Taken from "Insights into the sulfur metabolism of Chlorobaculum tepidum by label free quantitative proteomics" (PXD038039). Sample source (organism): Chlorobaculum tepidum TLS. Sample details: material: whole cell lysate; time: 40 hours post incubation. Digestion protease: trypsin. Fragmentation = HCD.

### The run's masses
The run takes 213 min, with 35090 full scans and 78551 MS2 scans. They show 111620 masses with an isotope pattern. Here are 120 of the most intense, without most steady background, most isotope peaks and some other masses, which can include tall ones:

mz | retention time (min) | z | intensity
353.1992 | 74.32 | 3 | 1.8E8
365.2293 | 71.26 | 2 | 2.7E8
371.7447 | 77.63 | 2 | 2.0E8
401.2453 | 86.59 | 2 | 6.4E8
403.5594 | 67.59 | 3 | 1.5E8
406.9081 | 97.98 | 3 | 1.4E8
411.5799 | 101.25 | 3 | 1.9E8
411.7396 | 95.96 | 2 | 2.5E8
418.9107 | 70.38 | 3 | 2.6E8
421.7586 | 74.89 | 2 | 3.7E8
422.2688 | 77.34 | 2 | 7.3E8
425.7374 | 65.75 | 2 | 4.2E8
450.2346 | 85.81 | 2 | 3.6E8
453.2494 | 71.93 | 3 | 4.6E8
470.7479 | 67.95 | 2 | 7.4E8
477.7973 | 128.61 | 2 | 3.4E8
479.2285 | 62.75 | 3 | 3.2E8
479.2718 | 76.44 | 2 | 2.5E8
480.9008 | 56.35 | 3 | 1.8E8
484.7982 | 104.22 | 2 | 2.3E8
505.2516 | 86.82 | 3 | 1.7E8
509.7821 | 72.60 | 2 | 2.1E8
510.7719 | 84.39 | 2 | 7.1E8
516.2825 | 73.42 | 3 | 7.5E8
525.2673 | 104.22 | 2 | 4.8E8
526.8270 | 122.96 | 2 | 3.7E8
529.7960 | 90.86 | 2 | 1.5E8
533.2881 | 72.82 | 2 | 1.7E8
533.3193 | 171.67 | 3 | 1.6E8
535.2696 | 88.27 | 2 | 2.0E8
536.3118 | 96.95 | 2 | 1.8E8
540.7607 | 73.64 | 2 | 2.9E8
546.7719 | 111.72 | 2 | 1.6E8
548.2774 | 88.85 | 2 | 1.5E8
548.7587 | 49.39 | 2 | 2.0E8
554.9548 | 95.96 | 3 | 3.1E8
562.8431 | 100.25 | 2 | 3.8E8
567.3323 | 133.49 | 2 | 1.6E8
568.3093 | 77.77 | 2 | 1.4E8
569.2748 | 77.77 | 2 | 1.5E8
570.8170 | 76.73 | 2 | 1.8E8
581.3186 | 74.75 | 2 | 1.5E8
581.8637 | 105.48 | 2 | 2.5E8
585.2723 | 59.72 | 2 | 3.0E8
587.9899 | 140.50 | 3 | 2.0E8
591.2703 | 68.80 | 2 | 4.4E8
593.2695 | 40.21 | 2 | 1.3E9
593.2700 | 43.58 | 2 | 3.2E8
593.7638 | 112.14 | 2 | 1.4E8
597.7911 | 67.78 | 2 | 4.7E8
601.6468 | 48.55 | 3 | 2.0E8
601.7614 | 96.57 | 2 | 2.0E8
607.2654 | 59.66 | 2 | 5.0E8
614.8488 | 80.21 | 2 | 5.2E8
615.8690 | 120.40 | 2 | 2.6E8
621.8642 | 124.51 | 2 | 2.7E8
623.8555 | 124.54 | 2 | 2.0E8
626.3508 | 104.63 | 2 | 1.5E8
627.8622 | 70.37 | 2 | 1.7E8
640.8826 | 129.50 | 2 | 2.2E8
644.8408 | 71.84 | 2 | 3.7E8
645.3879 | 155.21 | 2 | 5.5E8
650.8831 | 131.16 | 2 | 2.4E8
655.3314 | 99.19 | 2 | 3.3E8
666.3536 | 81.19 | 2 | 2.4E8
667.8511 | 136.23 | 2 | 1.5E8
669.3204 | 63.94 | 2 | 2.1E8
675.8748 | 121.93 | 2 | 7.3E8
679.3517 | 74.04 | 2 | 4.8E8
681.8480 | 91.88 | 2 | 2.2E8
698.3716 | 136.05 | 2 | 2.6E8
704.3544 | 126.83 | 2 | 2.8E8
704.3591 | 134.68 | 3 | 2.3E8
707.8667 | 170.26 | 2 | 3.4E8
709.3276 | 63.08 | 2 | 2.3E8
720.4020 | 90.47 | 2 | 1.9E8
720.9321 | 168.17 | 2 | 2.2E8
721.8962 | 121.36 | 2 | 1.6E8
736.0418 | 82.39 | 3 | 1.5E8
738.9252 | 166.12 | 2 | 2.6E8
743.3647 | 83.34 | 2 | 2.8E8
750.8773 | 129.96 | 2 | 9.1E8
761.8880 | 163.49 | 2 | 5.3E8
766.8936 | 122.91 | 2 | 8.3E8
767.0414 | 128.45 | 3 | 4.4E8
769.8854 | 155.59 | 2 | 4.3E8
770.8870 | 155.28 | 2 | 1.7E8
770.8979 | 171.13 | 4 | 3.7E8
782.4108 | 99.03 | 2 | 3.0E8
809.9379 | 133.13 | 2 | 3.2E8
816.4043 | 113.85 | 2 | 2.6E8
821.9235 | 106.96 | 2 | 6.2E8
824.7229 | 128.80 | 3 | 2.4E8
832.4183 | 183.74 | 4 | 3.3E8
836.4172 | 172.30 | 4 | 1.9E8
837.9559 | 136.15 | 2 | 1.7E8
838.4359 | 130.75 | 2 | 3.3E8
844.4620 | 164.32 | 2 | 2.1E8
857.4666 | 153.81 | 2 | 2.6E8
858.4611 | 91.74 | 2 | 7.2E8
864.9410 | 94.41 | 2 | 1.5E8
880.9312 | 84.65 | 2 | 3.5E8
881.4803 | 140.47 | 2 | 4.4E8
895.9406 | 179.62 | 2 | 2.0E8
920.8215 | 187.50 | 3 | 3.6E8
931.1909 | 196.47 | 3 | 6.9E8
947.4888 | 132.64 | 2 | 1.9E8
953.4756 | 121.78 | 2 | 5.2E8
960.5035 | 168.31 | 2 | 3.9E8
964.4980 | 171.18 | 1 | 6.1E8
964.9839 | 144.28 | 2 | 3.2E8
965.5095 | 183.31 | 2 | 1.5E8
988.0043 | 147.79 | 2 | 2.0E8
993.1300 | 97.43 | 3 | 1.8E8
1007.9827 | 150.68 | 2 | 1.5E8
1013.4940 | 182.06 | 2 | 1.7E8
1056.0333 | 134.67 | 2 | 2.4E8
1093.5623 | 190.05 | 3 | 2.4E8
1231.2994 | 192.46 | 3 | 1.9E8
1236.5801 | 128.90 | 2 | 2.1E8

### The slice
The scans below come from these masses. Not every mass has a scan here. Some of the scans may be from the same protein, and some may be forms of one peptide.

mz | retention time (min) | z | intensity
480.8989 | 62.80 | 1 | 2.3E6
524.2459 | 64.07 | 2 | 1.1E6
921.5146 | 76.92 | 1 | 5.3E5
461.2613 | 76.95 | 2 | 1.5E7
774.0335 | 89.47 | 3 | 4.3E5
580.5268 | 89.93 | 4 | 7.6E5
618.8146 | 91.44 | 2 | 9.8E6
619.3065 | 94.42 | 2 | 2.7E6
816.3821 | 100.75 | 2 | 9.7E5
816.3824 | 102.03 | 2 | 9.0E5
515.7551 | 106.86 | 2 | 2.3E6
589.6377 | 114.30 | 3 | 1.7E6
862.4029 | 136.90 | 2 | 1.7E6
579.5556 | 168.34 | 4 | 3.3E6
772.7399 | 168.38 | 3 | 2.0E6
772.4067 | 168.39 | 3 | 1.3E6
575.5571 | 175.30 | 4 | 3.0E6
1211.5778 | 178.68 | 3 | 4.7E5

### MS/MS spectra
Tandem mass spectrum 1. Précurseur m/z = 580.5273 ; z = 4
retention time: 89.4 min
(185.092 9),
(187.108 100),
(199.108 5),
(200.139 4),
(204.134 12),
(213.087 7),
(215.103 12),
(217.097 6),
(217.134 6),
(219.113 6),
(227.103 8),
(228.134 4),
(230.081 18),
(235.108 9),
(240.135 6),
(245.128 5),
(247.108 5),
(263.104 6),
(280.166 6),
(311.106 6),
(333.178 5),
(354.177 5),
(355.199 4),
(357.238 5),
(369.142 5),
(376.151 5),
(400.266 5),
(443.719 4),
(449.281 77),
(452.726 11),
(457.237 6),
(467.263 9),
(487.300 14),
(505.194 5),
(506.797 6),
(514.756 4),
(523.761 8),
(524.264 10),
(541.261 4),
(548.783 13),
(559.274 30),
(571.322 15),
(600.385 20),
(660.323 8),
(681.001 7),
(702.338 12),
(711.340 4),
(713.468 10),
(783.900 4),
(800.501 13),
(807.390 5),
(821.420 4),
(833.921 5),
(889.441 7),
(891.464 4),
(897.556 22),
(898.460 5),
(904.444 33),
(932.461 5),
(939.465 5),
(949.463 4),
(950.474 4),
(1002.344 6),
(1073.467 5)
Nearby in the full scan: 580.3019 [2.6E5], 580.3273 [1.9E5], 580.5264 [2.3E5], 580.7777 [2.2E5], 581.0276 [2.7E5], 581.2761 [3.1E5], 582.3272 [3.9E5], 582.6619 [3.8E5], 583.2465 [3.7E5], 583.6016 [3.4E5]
Sequence: DVYM(ox)QTFKEEKPFTPEEGK (90%)
Peak annotations:
- 204.13: y2
- 333.18: y3
- 559.27: y5
- 660.32: y6
- 807.39: y7
- 904.44: y8
- 452.73: y8++
- 833.92: y14++
- 702.34: y17+++
- 215.10: b2
- 541.26: y5-H2O
- 443.72: y8-H2O++
- 889.44: y15-NH3++
- 187.11: a2
- 355.20: internal-EKP

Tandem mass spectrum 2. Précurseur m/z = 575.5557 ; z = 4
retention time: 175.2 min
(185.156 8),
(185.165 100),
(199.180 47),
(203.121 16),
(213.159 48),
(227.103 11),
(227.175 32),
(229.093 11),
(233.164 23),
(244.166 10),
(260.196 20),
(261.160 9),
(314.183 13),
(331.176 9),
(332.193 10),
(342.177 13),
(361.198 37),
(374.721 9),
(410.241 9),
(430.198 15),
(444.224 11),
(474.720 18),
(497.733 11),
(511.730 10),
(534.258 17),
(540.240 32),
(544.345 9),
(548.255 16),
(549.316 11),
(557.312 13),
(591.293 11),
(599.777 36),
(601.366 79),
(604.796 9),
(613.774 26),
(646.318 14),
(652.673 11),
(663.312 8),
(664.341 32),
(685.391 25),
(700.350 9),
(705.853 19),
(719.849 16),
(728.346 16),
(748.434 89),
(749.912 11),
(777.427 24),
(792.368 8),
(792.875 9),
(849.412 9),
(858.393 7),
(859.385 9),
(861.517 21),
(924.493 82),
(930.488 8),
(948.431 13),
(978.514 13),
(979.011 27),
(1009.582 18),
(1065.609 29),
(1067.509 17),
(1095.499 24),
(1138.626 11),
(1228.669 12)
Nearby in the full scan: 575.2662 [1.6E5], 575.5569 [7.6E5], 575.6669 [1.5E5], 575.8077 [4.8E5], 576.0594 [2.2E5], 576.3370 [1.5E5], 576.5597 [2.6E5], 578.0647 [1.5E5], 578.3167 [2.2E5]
Sequence: LVMPEHLNHYGFLFGGNLLK (99%)
Peak annotations:
- 260.20: y2
- 244.17: y4++
- 544.35: y5
- 601.37: y6
- 748.43: y7
- 374.72: y7++
- 861.52: y8
- 1065.61: y10
- 1228.67: y11
- 978.51: y17++
- 652.67: y17+++
- 213.16: b2
- 646.32: b11++
- 719.85: b12++
- 185.17: a2
- 229.09: internal-GGN
- 342.18: internal-GGNL
- 728.35: internal-PEHLNH
- 979.01: y17++ isotope

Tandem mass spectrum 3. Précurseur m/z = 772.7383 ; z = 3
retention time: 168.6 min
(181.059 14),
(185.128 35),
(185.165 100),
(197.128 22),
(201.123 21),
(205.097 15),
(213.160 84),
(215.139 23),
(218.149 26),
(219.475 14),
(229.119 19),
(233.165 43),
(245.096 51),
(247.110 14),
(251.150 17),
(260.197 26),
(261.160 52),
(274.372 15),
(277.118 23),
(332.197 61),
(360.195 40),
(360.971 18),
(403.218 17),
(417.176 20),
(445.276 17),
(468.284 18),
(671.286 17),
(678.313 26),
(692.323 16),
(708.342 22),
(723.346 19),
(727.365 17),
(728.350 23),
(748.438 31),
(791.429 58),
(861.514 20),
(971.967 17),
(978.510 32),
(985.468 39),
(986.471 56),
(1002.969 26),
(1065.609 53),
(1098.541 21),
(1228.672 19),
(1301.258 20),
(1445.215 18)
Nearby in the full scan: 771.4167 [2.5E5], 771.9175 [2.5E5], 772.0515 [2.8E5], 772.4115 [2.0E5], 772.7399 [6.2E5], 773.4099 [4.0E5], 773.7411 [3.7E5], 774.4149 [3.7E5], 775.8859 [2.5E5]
Sequence: LVM(ox)PEHLNHYGFLFGGNLLK as its M+1 isotope (90%)
Peak annotations:
- 260.20: y2
- 748.44: y7
- 861.51: y8
- 1065.61: y10
- 1228.67: y11
- 978.51: y17++
- 213.16: b2
- 360.20: b3
- 723.35: b6
- 971.97: b17++
- 185.17: a2
- 332.20: a3
- 728.35: internal-PEHLNH

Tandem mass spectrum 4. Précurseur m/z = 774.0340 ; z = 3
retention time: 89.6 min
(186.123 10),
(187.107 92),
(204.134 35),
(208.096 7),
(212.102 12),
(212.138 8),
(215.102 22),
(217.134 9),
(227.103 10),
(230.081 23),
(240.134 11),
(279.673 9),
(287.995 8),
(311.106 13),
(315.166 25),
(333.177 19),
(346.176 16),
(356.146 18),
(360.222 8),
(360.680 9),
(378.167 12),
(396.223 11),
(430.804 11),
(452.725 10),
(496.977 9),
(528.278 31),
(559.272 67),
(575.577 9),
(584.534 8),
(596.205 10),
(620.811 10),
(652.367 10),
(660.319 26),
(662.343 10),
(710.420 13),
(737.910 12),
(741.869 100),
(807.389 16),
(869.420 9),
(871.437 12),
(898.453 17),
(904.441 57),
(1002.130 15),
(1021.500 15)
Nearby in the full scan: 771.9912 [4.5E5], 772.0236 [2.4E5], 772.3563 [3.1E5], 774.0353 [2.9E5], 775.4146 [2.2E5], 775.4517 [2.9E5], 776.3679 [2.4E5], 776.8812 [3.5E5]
Sequence: DVYM(ox)QTFKEEKPFTPEEGK as its M+1 isotope (90%)
Peak annotations:
- 204.13: y2
- 333.18: y3
- 559.27: y5
- 660.32: y6
- 807.39: y7
- 904.44: y8
- 452.73: y8++
- 215.10: b2
- 378.17: b3
- 186.12: y2-H2O
- 315.17: y3-H2O
- 187.11: a2
- 227.10: internal-PE
- 311.11: internal-YM(ox)
- 346.18: internal-PFT
- 356.15: internal-PEE

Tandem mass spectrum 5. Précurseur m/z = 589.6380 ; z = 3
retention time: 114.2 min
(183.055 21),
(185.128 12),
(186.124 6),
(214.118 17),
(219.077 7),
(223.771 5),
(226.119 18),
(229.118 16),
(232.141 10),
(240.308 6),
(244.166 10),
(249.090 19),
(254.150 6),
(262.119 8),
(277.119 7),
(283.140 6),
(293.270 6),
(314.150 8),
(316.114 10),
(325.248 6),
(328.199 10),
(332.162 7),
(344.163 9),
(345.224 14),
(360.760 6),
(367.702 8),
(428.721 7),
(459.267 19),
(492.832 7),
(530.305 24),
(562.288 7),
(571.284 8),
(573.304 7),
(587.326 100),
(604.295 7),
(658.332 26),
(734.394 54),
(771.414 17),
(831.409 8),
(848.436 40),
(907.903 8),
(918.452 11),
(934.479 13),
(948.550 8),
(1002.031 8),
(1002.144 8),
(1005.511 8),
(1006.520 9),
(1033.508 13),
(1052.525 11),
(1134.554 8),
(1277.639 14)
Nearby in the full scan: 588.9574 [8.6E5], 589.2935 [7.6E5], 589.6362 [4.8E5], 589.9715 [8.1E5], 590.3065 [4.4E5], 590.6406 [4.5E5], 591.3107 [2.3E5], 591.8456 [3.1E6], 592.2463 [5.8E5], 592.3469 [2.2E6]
Sequence: M(ox)TIKPQGFNFGANLGR (99%)
Peak annotations:
- 232.14: y2
- 345.22: y3
- 459.27: y4
- 530.31: y5
- 734.39: y7
- 367.70: y7++
- 848.44: y8
- 1052.53: y10
- 1277.64: y12
- 249.09: b2
- 587.33: b5
- 1033.51: b9
- 328.20: y3-NH3
- 831.41: y8-NH3
- 344.16: b3-H2O
- 226.12: internal-PQ
- 262.12: internal-FN
- 283.14: internal-PQG

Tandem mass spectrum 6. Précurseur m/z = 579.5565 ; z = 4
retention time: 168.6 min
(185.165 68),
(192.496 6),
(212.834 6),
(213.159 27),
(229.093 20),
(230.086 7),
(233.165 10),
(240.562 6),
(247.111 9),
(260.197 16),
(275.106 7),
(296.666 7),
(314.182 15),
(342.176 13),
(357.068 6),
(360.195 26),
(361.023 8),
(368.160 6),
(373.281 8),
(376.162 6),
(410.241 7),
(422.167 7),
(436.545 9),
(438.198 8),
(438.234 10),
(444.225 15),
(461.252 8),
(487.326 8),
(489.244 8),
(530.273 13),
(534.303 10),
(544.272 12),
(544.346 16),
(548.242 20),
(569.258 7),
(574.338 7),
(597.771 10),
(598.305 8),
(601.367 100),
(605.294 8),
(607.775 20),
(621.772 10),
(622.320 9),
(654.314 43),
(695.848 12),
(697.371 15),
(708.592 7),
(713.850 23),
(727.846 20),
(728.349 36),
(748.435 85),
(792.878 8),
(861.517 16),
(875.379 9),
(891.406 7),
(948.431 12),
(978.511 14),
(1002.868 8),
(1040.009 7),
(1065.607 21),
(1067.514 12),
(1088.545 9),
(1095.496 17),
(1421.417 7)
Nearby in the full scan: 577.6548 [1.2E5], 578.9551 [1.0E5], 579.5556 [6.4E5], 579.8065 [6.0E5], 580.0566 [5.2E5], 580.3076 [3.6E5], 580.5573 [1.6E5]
Against scan 2, the neutral mass is about 16.00 Da heavier. Recurring here: scan 2's b2, y2, y5, y6, y7, y8, y10 and y17++. Shifted by that mass, divided by the ion's charge: scan 2's b11++ to 654.31, b12++ to 727.85.
Sequence: LVM(ox)PEHLNHYGFLFGGNLLK (99%)
Peak annotations:
- 260.20: y2
- 373.28: y3
- 487.33: y4
- 544.35: y5
- 601.37: y6
- 748.44: y7
- 861.52: y8
- 1065.61: y10
- 978.51: y17++
- 213.16: b2
- 360.20: b3
- 544.27: b9++
- 654.31: b11++
- 436.55: b11+++
- 727.85: b12++
- 185.17: a2
- 229.09: internal-GGN
- 247.11: internal-VM(ox)
- 342.18: internal-GGNL
- 368.16: internal-YGF
- 376.16: internal-FGGN
- 728.35: internal-PEHLNH

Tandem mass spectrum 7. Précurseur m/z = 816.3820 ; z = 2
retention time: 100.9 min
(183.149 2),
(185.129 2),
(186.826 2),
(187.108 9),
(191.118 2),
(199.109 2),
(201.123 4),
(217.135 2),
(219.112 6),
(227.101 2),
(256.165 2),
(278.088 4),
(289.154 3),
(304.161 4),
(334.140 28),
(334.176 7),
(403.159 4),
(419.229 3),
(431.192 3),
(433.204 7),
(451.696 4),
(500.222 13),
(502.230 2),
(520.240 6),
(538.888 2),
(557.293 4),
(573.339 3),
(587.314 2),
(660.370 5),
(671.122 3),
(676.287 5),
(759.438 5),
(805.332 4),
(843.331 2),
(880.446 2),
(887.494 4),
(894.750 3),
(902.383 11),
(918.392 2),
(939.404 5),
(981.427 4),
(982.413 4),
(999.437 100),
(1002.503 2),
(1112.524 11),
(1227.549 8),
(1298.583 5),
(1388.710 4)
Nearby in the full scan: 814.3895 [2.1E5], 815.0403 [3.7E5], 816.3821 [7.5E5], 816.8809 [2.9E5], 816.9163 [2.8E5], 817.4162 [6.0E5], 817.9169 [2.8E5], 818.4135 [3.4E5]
Sequence: SVFADIPPEQDEER (99%)
Peak annotations:
- 304.16: y2
- 433.20: y3
- 676.29: y5
- 805.33: y6
- 902.38: y7
- 451.70: y7++
- 999.44: y8
- 500.22: y8++
- 1112.52: y9
- 1227.55: y10
- 1298.58: y11
- 187.11: b2
- 334.18: b3
- 520.24: b5
- 981.43: y8-H2O
- 982.41: y8-NH3
- 502.23: b5-H2O
- 191.12: internal-FA-CO
- 199.11: internal-PE-CO
- 219.11: internal-FA
- 227.10: internal-PE
- 334.14: internal-FAD
Probable second peptide in the scan: IMGDDTIQVSPTTVR (2+), giving y5 573.34, y6 660.37, y7 759.44, y8 887.49

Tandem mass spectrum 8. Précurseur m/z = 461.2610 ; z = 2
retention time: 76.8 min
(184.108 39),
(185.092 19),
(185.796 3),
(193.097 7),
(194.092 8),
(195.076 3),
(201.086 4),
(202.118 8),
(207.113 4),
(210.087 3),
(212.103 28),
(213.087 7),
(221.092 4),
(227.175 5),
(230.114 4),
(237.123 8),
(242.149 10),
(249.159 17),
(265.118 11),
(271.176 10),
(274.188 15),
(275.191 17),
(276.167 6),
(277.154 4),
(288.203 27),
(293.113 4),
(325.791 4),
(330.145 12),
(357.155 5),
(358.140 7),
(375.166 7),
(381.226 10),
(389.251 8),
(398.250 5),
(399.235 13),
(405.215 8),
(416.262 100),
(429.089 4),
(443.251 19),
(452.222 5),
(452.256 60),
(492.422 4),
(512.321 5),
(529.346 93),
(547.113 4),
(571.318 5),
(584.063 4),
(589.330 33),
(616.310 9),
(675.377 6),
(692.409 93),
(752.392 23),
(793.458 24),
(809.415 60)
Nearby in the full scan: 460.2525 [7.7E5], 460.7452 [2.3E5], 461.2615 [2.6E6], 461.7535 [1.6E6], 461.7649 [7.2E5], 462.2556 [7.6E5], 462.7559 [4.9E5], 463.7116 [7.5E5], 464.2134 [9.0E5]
Sequence: QTYIQLR (99%)
Peak annotations:
- 288.20: y2
- 416.26: y3
- 529.35: y4
- 692.41: y5
- 793.46: y6
- 230.11: b2
- 271.18: y2-NH3
- 398.25: y3-H2O
- 399.24: y3-NH3
- 512.32: y4-NH3
- 675.38: y5-NH3
- 212.10: b2-H2O
- 213.09: b2-NH3
- 375.17: b3-H2O
- 616.31: b5-H2O
- 202.12: a2
- 452.26: precursor-H2O++
- 237.12: internal-TY-CO
- 242.15: internal-IQ
- 249.16: internal-YI-CO
- 265.12: internal-TY
- 277.15: internal-YI
- 405.22: internal-YIQ
Probable second peptide in the scan: LGYEALTR (2+), giving y2 276.17, y3 389.25, y5 589.33, y6 752.39, y7 809.42

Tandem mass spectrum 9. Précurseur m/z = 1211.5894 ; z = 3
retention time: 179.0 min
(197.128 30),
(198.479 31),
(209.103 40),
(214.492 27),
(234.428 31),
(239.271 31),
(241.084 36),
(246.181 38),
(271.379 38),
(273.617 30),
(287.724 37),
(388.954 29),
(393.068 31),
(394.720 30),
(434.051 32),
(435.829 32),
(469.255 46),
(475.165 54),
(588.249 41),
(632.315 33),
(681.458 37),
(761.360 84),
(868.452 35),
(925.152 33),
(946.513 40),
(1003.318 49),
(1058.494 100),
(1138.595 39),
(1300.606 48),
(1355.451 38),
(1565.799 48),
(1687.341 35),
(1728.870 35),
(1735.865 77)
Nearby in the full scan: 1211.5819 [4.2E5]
Sequence: no confident match

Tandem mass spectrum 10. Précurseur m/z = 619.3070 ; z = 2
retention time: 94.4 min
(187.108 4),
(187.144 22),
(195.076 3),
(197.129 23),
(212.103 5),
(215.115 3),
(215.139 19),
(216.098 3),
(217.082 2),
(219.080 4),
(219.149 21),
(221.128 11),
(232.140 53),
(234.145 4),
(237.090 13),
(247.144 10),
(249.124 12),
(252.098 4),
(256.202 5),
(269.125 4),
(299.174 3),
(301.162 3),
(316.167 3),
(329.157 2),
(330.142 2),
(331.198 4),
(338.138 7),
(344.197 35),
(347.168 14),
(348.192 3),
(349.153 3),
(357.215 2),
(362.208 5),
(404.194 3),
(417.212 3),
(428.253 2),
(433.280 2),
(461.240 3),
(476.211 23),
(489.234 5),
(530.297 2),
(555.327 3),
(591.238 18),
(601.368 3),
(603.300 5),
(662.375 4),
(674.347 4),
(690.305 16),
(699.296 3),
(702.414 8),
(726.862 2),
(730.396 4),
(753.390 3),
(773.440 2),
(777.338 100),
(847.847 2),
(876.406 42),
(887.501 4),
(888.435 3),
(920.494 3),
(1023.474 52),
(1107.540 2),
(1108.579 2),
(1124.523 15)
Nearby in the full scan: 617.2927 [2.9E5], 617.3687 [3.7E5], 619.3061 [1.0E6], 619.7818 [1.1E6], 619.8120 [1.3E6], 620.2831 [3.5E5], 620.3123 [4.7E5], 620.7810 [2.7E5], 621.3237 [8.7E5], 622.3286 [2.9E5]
Sequence: ITFVSVDEN(deam)GR (99%)
Peak annotations:
- 232.14: y2
- 347.17: y3
- 476.21: y4
- 591.24: y5
- 690.31: y6
- 777.34: y7
- 876.41: y8
- 1023.47: y9
- 1124.52: y10
- 215.14: b2
- 362.21: b3
- 215.12: y2-NH3
- 329.16: y3-H2O
- 330.14: y3-NH3
- 197.13: b2-H2O
- 344.20: b3-H2O
- 530.30: b5-H2O
- 187.14: a2
- 187.11: internal-VS
- 219.15: internal-FV-CO
- 221.13: internal-TF-CO
- 247.14: internal-FV
- 249.12: internal-TF
- 348.19: internal-TFV

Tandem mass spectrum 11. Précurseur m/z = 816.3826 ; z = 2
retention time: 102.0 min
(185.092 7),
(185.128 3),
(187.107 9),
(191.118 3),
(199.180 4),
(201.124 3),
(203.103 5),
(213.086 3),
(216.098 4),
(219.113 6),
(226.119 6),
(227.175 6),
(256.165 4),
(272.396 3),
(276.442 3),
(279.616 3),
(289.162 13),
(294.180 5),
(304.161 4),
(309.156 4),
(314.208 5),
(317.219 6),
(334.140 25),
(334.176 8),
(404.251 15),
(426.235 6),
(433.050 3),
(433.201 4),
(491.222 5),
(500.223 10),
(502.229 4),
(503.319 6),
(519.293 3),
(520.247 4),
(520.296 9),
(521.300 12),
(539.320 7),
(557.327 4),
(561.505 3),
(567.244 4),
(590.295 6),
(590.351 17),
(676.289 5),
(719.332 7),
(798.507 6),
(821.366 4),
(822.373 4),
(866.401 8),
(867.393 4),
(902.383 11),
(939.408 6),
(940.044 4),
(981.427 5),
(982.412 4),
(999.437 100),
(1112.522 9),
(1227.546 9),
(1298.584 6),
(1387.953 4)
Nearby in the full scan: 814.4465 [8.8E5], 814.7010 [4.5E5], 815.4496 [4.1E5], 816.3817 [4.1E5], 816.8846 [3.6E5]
The same precursor as scan 7. Shared peaks include scan 7's y3, y5, y7, y8, y8++, y9, y10 and y11.
Sequence: SVFADIPPEQDEER (99%)
Peak annotations:
- 304.16: y2
- 433.20: y3
- 676.29: y5
- 902.38: y7
- 999.44: y8
- 500.22: y8++
- 1112.52: y9
- 1227.55: y10
- 1298.58: y11
- 187.11: b2
- 334.18: b3
- 981.43: y8-H2O
- 982.41: y8-NH3
- 491.22: y8-H2O++
- 502.23: b5-H2O
- 191.12: internal-FA-CO
- 219.11: internal-FA
- 334.14: internal-FAD
- 567.24: internal-PPEQD

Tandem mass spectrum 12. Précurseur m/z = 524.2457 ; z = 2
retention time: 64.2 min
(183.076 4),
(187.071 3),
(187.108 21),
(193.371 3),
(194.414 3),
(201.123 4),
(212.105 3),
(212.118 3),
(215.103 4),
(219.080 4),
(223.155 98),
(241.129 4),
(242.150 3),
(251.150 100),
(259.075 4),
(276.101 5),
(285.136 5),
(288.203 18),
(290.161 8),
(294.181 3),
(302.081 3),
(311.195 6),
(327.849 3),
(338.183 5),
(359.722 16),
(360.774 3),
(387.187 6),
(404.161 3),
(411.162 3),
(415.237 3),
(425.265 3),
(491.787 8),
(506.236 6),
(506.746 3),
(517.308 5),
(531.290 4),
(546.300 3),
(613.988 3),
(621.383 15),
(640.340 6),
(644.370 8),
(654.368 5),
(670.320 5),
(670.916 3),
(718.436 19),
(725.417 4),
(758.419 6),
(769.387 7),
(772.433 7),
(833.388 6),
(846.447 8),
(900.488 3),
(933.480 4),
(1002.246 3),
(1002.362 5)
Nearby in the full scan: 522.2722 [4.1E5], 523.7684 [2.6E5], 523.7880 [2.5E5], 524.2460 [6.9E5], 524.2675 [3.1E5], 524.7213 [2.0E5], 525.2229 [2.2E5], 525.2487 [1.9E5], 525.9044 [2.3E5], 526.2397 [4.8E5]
Sequence: DVYM(ox)QTFK (90%)
Peak annotations:
- 294.18: y2
- 670.32: y5
- 833.39: y6
- 215.10: b2
- 769.39: y6-CH4SO
- 187.11: a2

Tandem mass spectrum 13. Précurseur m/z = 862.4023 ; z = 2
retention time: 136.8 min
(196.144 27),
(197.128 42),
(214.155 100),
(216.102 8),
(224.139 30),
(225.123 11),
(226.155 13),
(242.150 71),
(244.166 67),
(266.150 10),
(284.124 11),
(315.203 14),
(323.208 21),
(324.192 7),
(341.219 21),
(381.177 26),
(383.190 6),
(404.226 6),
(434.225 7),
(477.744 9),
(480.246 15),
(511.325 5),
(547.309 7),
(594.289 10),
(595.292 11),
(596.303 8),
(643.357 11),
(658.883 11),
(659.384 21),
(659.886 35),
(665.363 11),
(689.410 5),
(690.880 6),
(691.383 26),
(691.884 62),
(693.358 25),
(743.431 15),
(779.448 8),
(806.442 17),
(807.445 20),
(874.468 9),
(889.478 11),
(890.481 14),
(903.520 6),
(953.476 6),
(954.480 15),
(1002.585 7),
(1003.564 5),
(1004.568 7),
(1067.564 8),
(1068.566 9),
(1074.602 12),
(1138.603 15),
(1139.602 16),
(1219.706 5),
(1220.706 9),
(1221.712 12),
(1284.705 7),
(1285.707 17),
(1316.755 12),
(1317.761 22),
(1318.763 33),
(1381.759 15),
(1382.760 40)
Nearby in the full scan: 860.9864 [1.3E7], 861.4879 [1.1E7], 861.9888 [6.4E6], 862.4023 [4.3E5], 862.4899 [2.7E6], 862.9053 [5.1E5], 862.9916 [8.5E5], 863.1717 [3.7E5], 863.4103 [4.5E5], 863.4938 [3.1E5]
Sequence: WEGDTNFMPVLGETK (90%)
Peak annotations:
- 434.23: y4
- 547.31: y5
- 743.43: y7
- 874.47: y8

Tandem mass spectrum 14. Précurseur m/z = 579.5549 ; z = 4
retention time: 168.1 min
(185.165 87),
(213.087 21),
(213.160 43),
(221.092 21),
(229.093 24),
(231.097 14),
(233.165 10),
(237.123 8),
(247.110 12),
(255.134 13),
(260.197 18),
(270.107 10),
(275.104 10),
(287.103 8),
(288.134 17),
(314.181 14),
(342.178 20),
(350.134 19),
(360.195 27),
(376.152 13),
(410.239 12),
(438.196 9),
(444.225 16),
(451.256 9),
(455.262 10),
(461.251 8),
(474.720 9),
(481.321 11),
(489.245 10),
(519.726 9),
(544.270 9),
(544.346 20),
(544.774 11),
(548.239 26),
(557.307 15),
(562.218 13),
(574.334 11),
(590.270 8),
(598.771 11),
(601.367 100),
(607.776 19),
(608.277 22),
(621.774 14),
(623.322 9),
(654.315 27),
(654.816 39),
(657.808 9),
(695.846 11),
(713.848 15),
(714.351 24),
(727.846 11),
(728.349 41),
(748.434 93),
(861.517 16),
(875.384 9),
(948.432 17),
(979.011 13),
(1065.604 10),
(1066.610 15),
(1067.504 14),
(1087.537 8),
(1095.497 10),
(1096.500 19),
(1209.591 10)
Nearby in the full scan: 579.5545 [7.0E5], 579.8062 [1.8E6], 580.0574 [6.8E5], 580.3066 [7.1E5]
Same precursor as scan 6. Recurring here: scan 6's b11++, b12++, y2, y5, y6, y7, y8 and y10.
Sequence: LVM(ox)PEHLNHYGFLFGGNLLK (99%)
Peak annotations:
- 260.20: y2
- 544.35: y5
- 601.37: y6
- 748.43: y7
- 861.52: y8
- 1065.60: y10
- 213.16: b2
- 360.20: b3
- 1087.54: b9
- 544.27: b9++
- 654.32: b11++
- 727.85: b12++
- 185.17: a2
- 221.09: internal-YG
- 229.09: internal-GGN
- 247.11: internal-VM(ox)
- 342.18: internal-GGNL
- 728.35: internal-PEHLNH
- 544.77: b9++ isotope
- 654.82: b11++ isotope

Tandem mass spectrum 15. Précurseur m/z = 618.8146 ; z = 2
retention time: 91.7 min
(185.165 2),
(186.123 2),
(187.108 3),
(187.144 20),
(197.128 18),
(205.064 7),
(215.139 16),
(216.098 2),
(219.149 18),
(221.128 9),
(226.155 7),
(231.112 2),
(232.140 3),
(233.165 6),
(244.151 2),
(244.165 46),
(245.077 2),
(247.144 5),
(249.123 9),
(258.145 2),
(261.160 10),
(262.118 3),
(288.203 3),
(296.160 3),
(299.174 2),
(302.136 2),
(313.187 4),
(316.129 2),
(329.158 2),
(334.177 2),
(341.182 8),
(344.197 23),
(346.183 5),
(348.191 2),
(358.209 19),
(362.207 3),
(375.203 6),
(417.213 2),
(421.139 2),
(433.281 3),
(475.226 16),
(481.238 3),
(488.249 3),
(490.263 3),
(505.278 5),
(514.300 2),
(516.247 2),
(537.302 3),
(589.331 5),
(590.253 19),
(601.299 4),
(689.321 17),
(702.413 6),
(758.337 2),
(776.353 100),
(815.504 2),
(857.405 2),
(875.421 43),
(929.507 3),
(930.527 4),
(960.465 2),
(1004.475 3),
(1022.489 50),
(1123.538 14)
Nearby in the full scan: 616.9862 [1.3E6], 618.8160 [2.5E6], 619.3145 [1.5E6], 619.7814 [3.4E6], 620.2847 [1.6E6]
Compared with scan 10, this peptide measures about 0.98 Da lighter. The peaks in common include scan 10's b2, b3 and y2. Moved by the same mass: that scan's y3 to 346.18, y4 to 475.23, y5 to 590.25, y6 to 689.32, y7 to 776.35.
Sequence: ITFVSVDENGR (99%)
Peak annotations:
- 232.14: y2
- 346.18: y3
- 475.23: y4
- 590.25: y5
- 689.32: y6
- 776.35: y7
- 875.42: y8
- 1022.49: y9
- 1123.54: y10
- 215.14: b2
- 362.21: b3
- 329.16: y3-NH3
- 758.34: y7-H2O
- 857.41: y8-H2O
- 1004.48: y9-H2O
- 197.13: b2-H2O
- 344.20: b3-H2O
- 187.14: a2
- 187.11: internal-VS
- 219.15: internal-FV-CO
- 221.13: internal-TF-CO
- 231.11: internal-TF-H2O
- 245.08: internal-DE
- 247.14: internal-FV
- 249.12: internal-TF
- 302.14: internal-SVD
- 334.18: internal-FVS
- 348.19: internal-TFV

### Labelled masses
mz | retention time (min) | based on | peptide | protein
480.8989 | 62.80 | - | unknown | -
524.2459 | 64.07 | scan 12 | DVYM(ox)QTFK | HIT family protein (Q8KEC9)
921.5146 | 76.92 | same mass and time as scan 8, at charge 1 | QTYIQLR | HIT family protein (Q8KEC9)
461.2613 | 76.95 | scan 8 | QTYIQLR | HIT family protein (Q8KEC9)
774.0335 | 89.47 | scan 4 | DVYM(ox)QTFKEEKPFTPEEGK as its M+1 isotope | HIT family protein (Q8KEC9)
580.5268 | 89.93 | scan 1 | DVYM(ox)QTFKEEKPFTPEEGK | HIT family protein (Q8KEC9)
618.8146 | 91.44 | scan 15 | ITFVSVDENGR | Cytosolic long-chain acyl-CoA thioester hydrolase family protein (Q8KEE5)
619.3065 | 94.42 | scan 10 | ITFVSVDEN(deam)GR | Cytosolic long-chain acyl-CoA thioester hydrolase family protein (Q8KEE5)
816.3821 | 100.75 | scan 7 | SVFADIPPEQDEER | HIT family protein (Q8KEC9)
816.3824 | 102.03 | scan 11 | SVFADIPPEQDEER | HIT family protein (Q8KEC9)
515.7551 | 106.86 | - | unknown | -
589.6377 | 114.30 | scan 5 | M(ox)TIKPQGFNFGANLGR | HIT family protein (Q8KEC9)
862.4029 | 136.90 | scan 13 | WEGDTNFMPVLGETK | HIT family protein (Q8KEC9)
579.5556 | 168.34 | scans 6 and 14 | LVM(ox)PEHLNHYGFLFGGNLLK | Cytosolic long-chain acyl-CoA thioester hydrolase family protein (Q8KEE5)
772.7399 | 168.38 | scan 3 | LVM(ox)PEHLNHYGFLFGGNLLK as its M+1 isotope | Cytosolic long-chain acyl-CoA thioester hydrolase family protein (Q8KEE5)
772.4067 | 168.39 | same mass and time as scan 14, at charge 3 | LVM(ox)PEHLNHYGFLFGGNLLK | Cytosolic long-chain acyl-CoA thioester hydrolase family protein (Q8KEE5)
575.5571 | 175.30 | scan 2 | LVMPEHLNHYGFLFGGNLLK | Cytosolic long-chain acyl-CoA thioester hydrolase family protein (Q8KEE5)
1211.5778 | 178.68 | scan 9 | unknown | -

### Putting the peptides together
- Scans 1, 4, 5, 7, 8, 11, 12 and 13: 6 peptides of HIT family protein (CT0760, Q8KEC9). These scans cover residues 10-42, 100-115, 133-147 and 155-161 of its 174 residues.
- Scans 2, 3, 6, 10, 14 and 15: 2 peptides of Cytosolic long-chain acyl-CoA thioester hydrolase family protein (CT0744, Q8KEE5). These scans cover residues 6-25 and 102-112 of its 118 residues.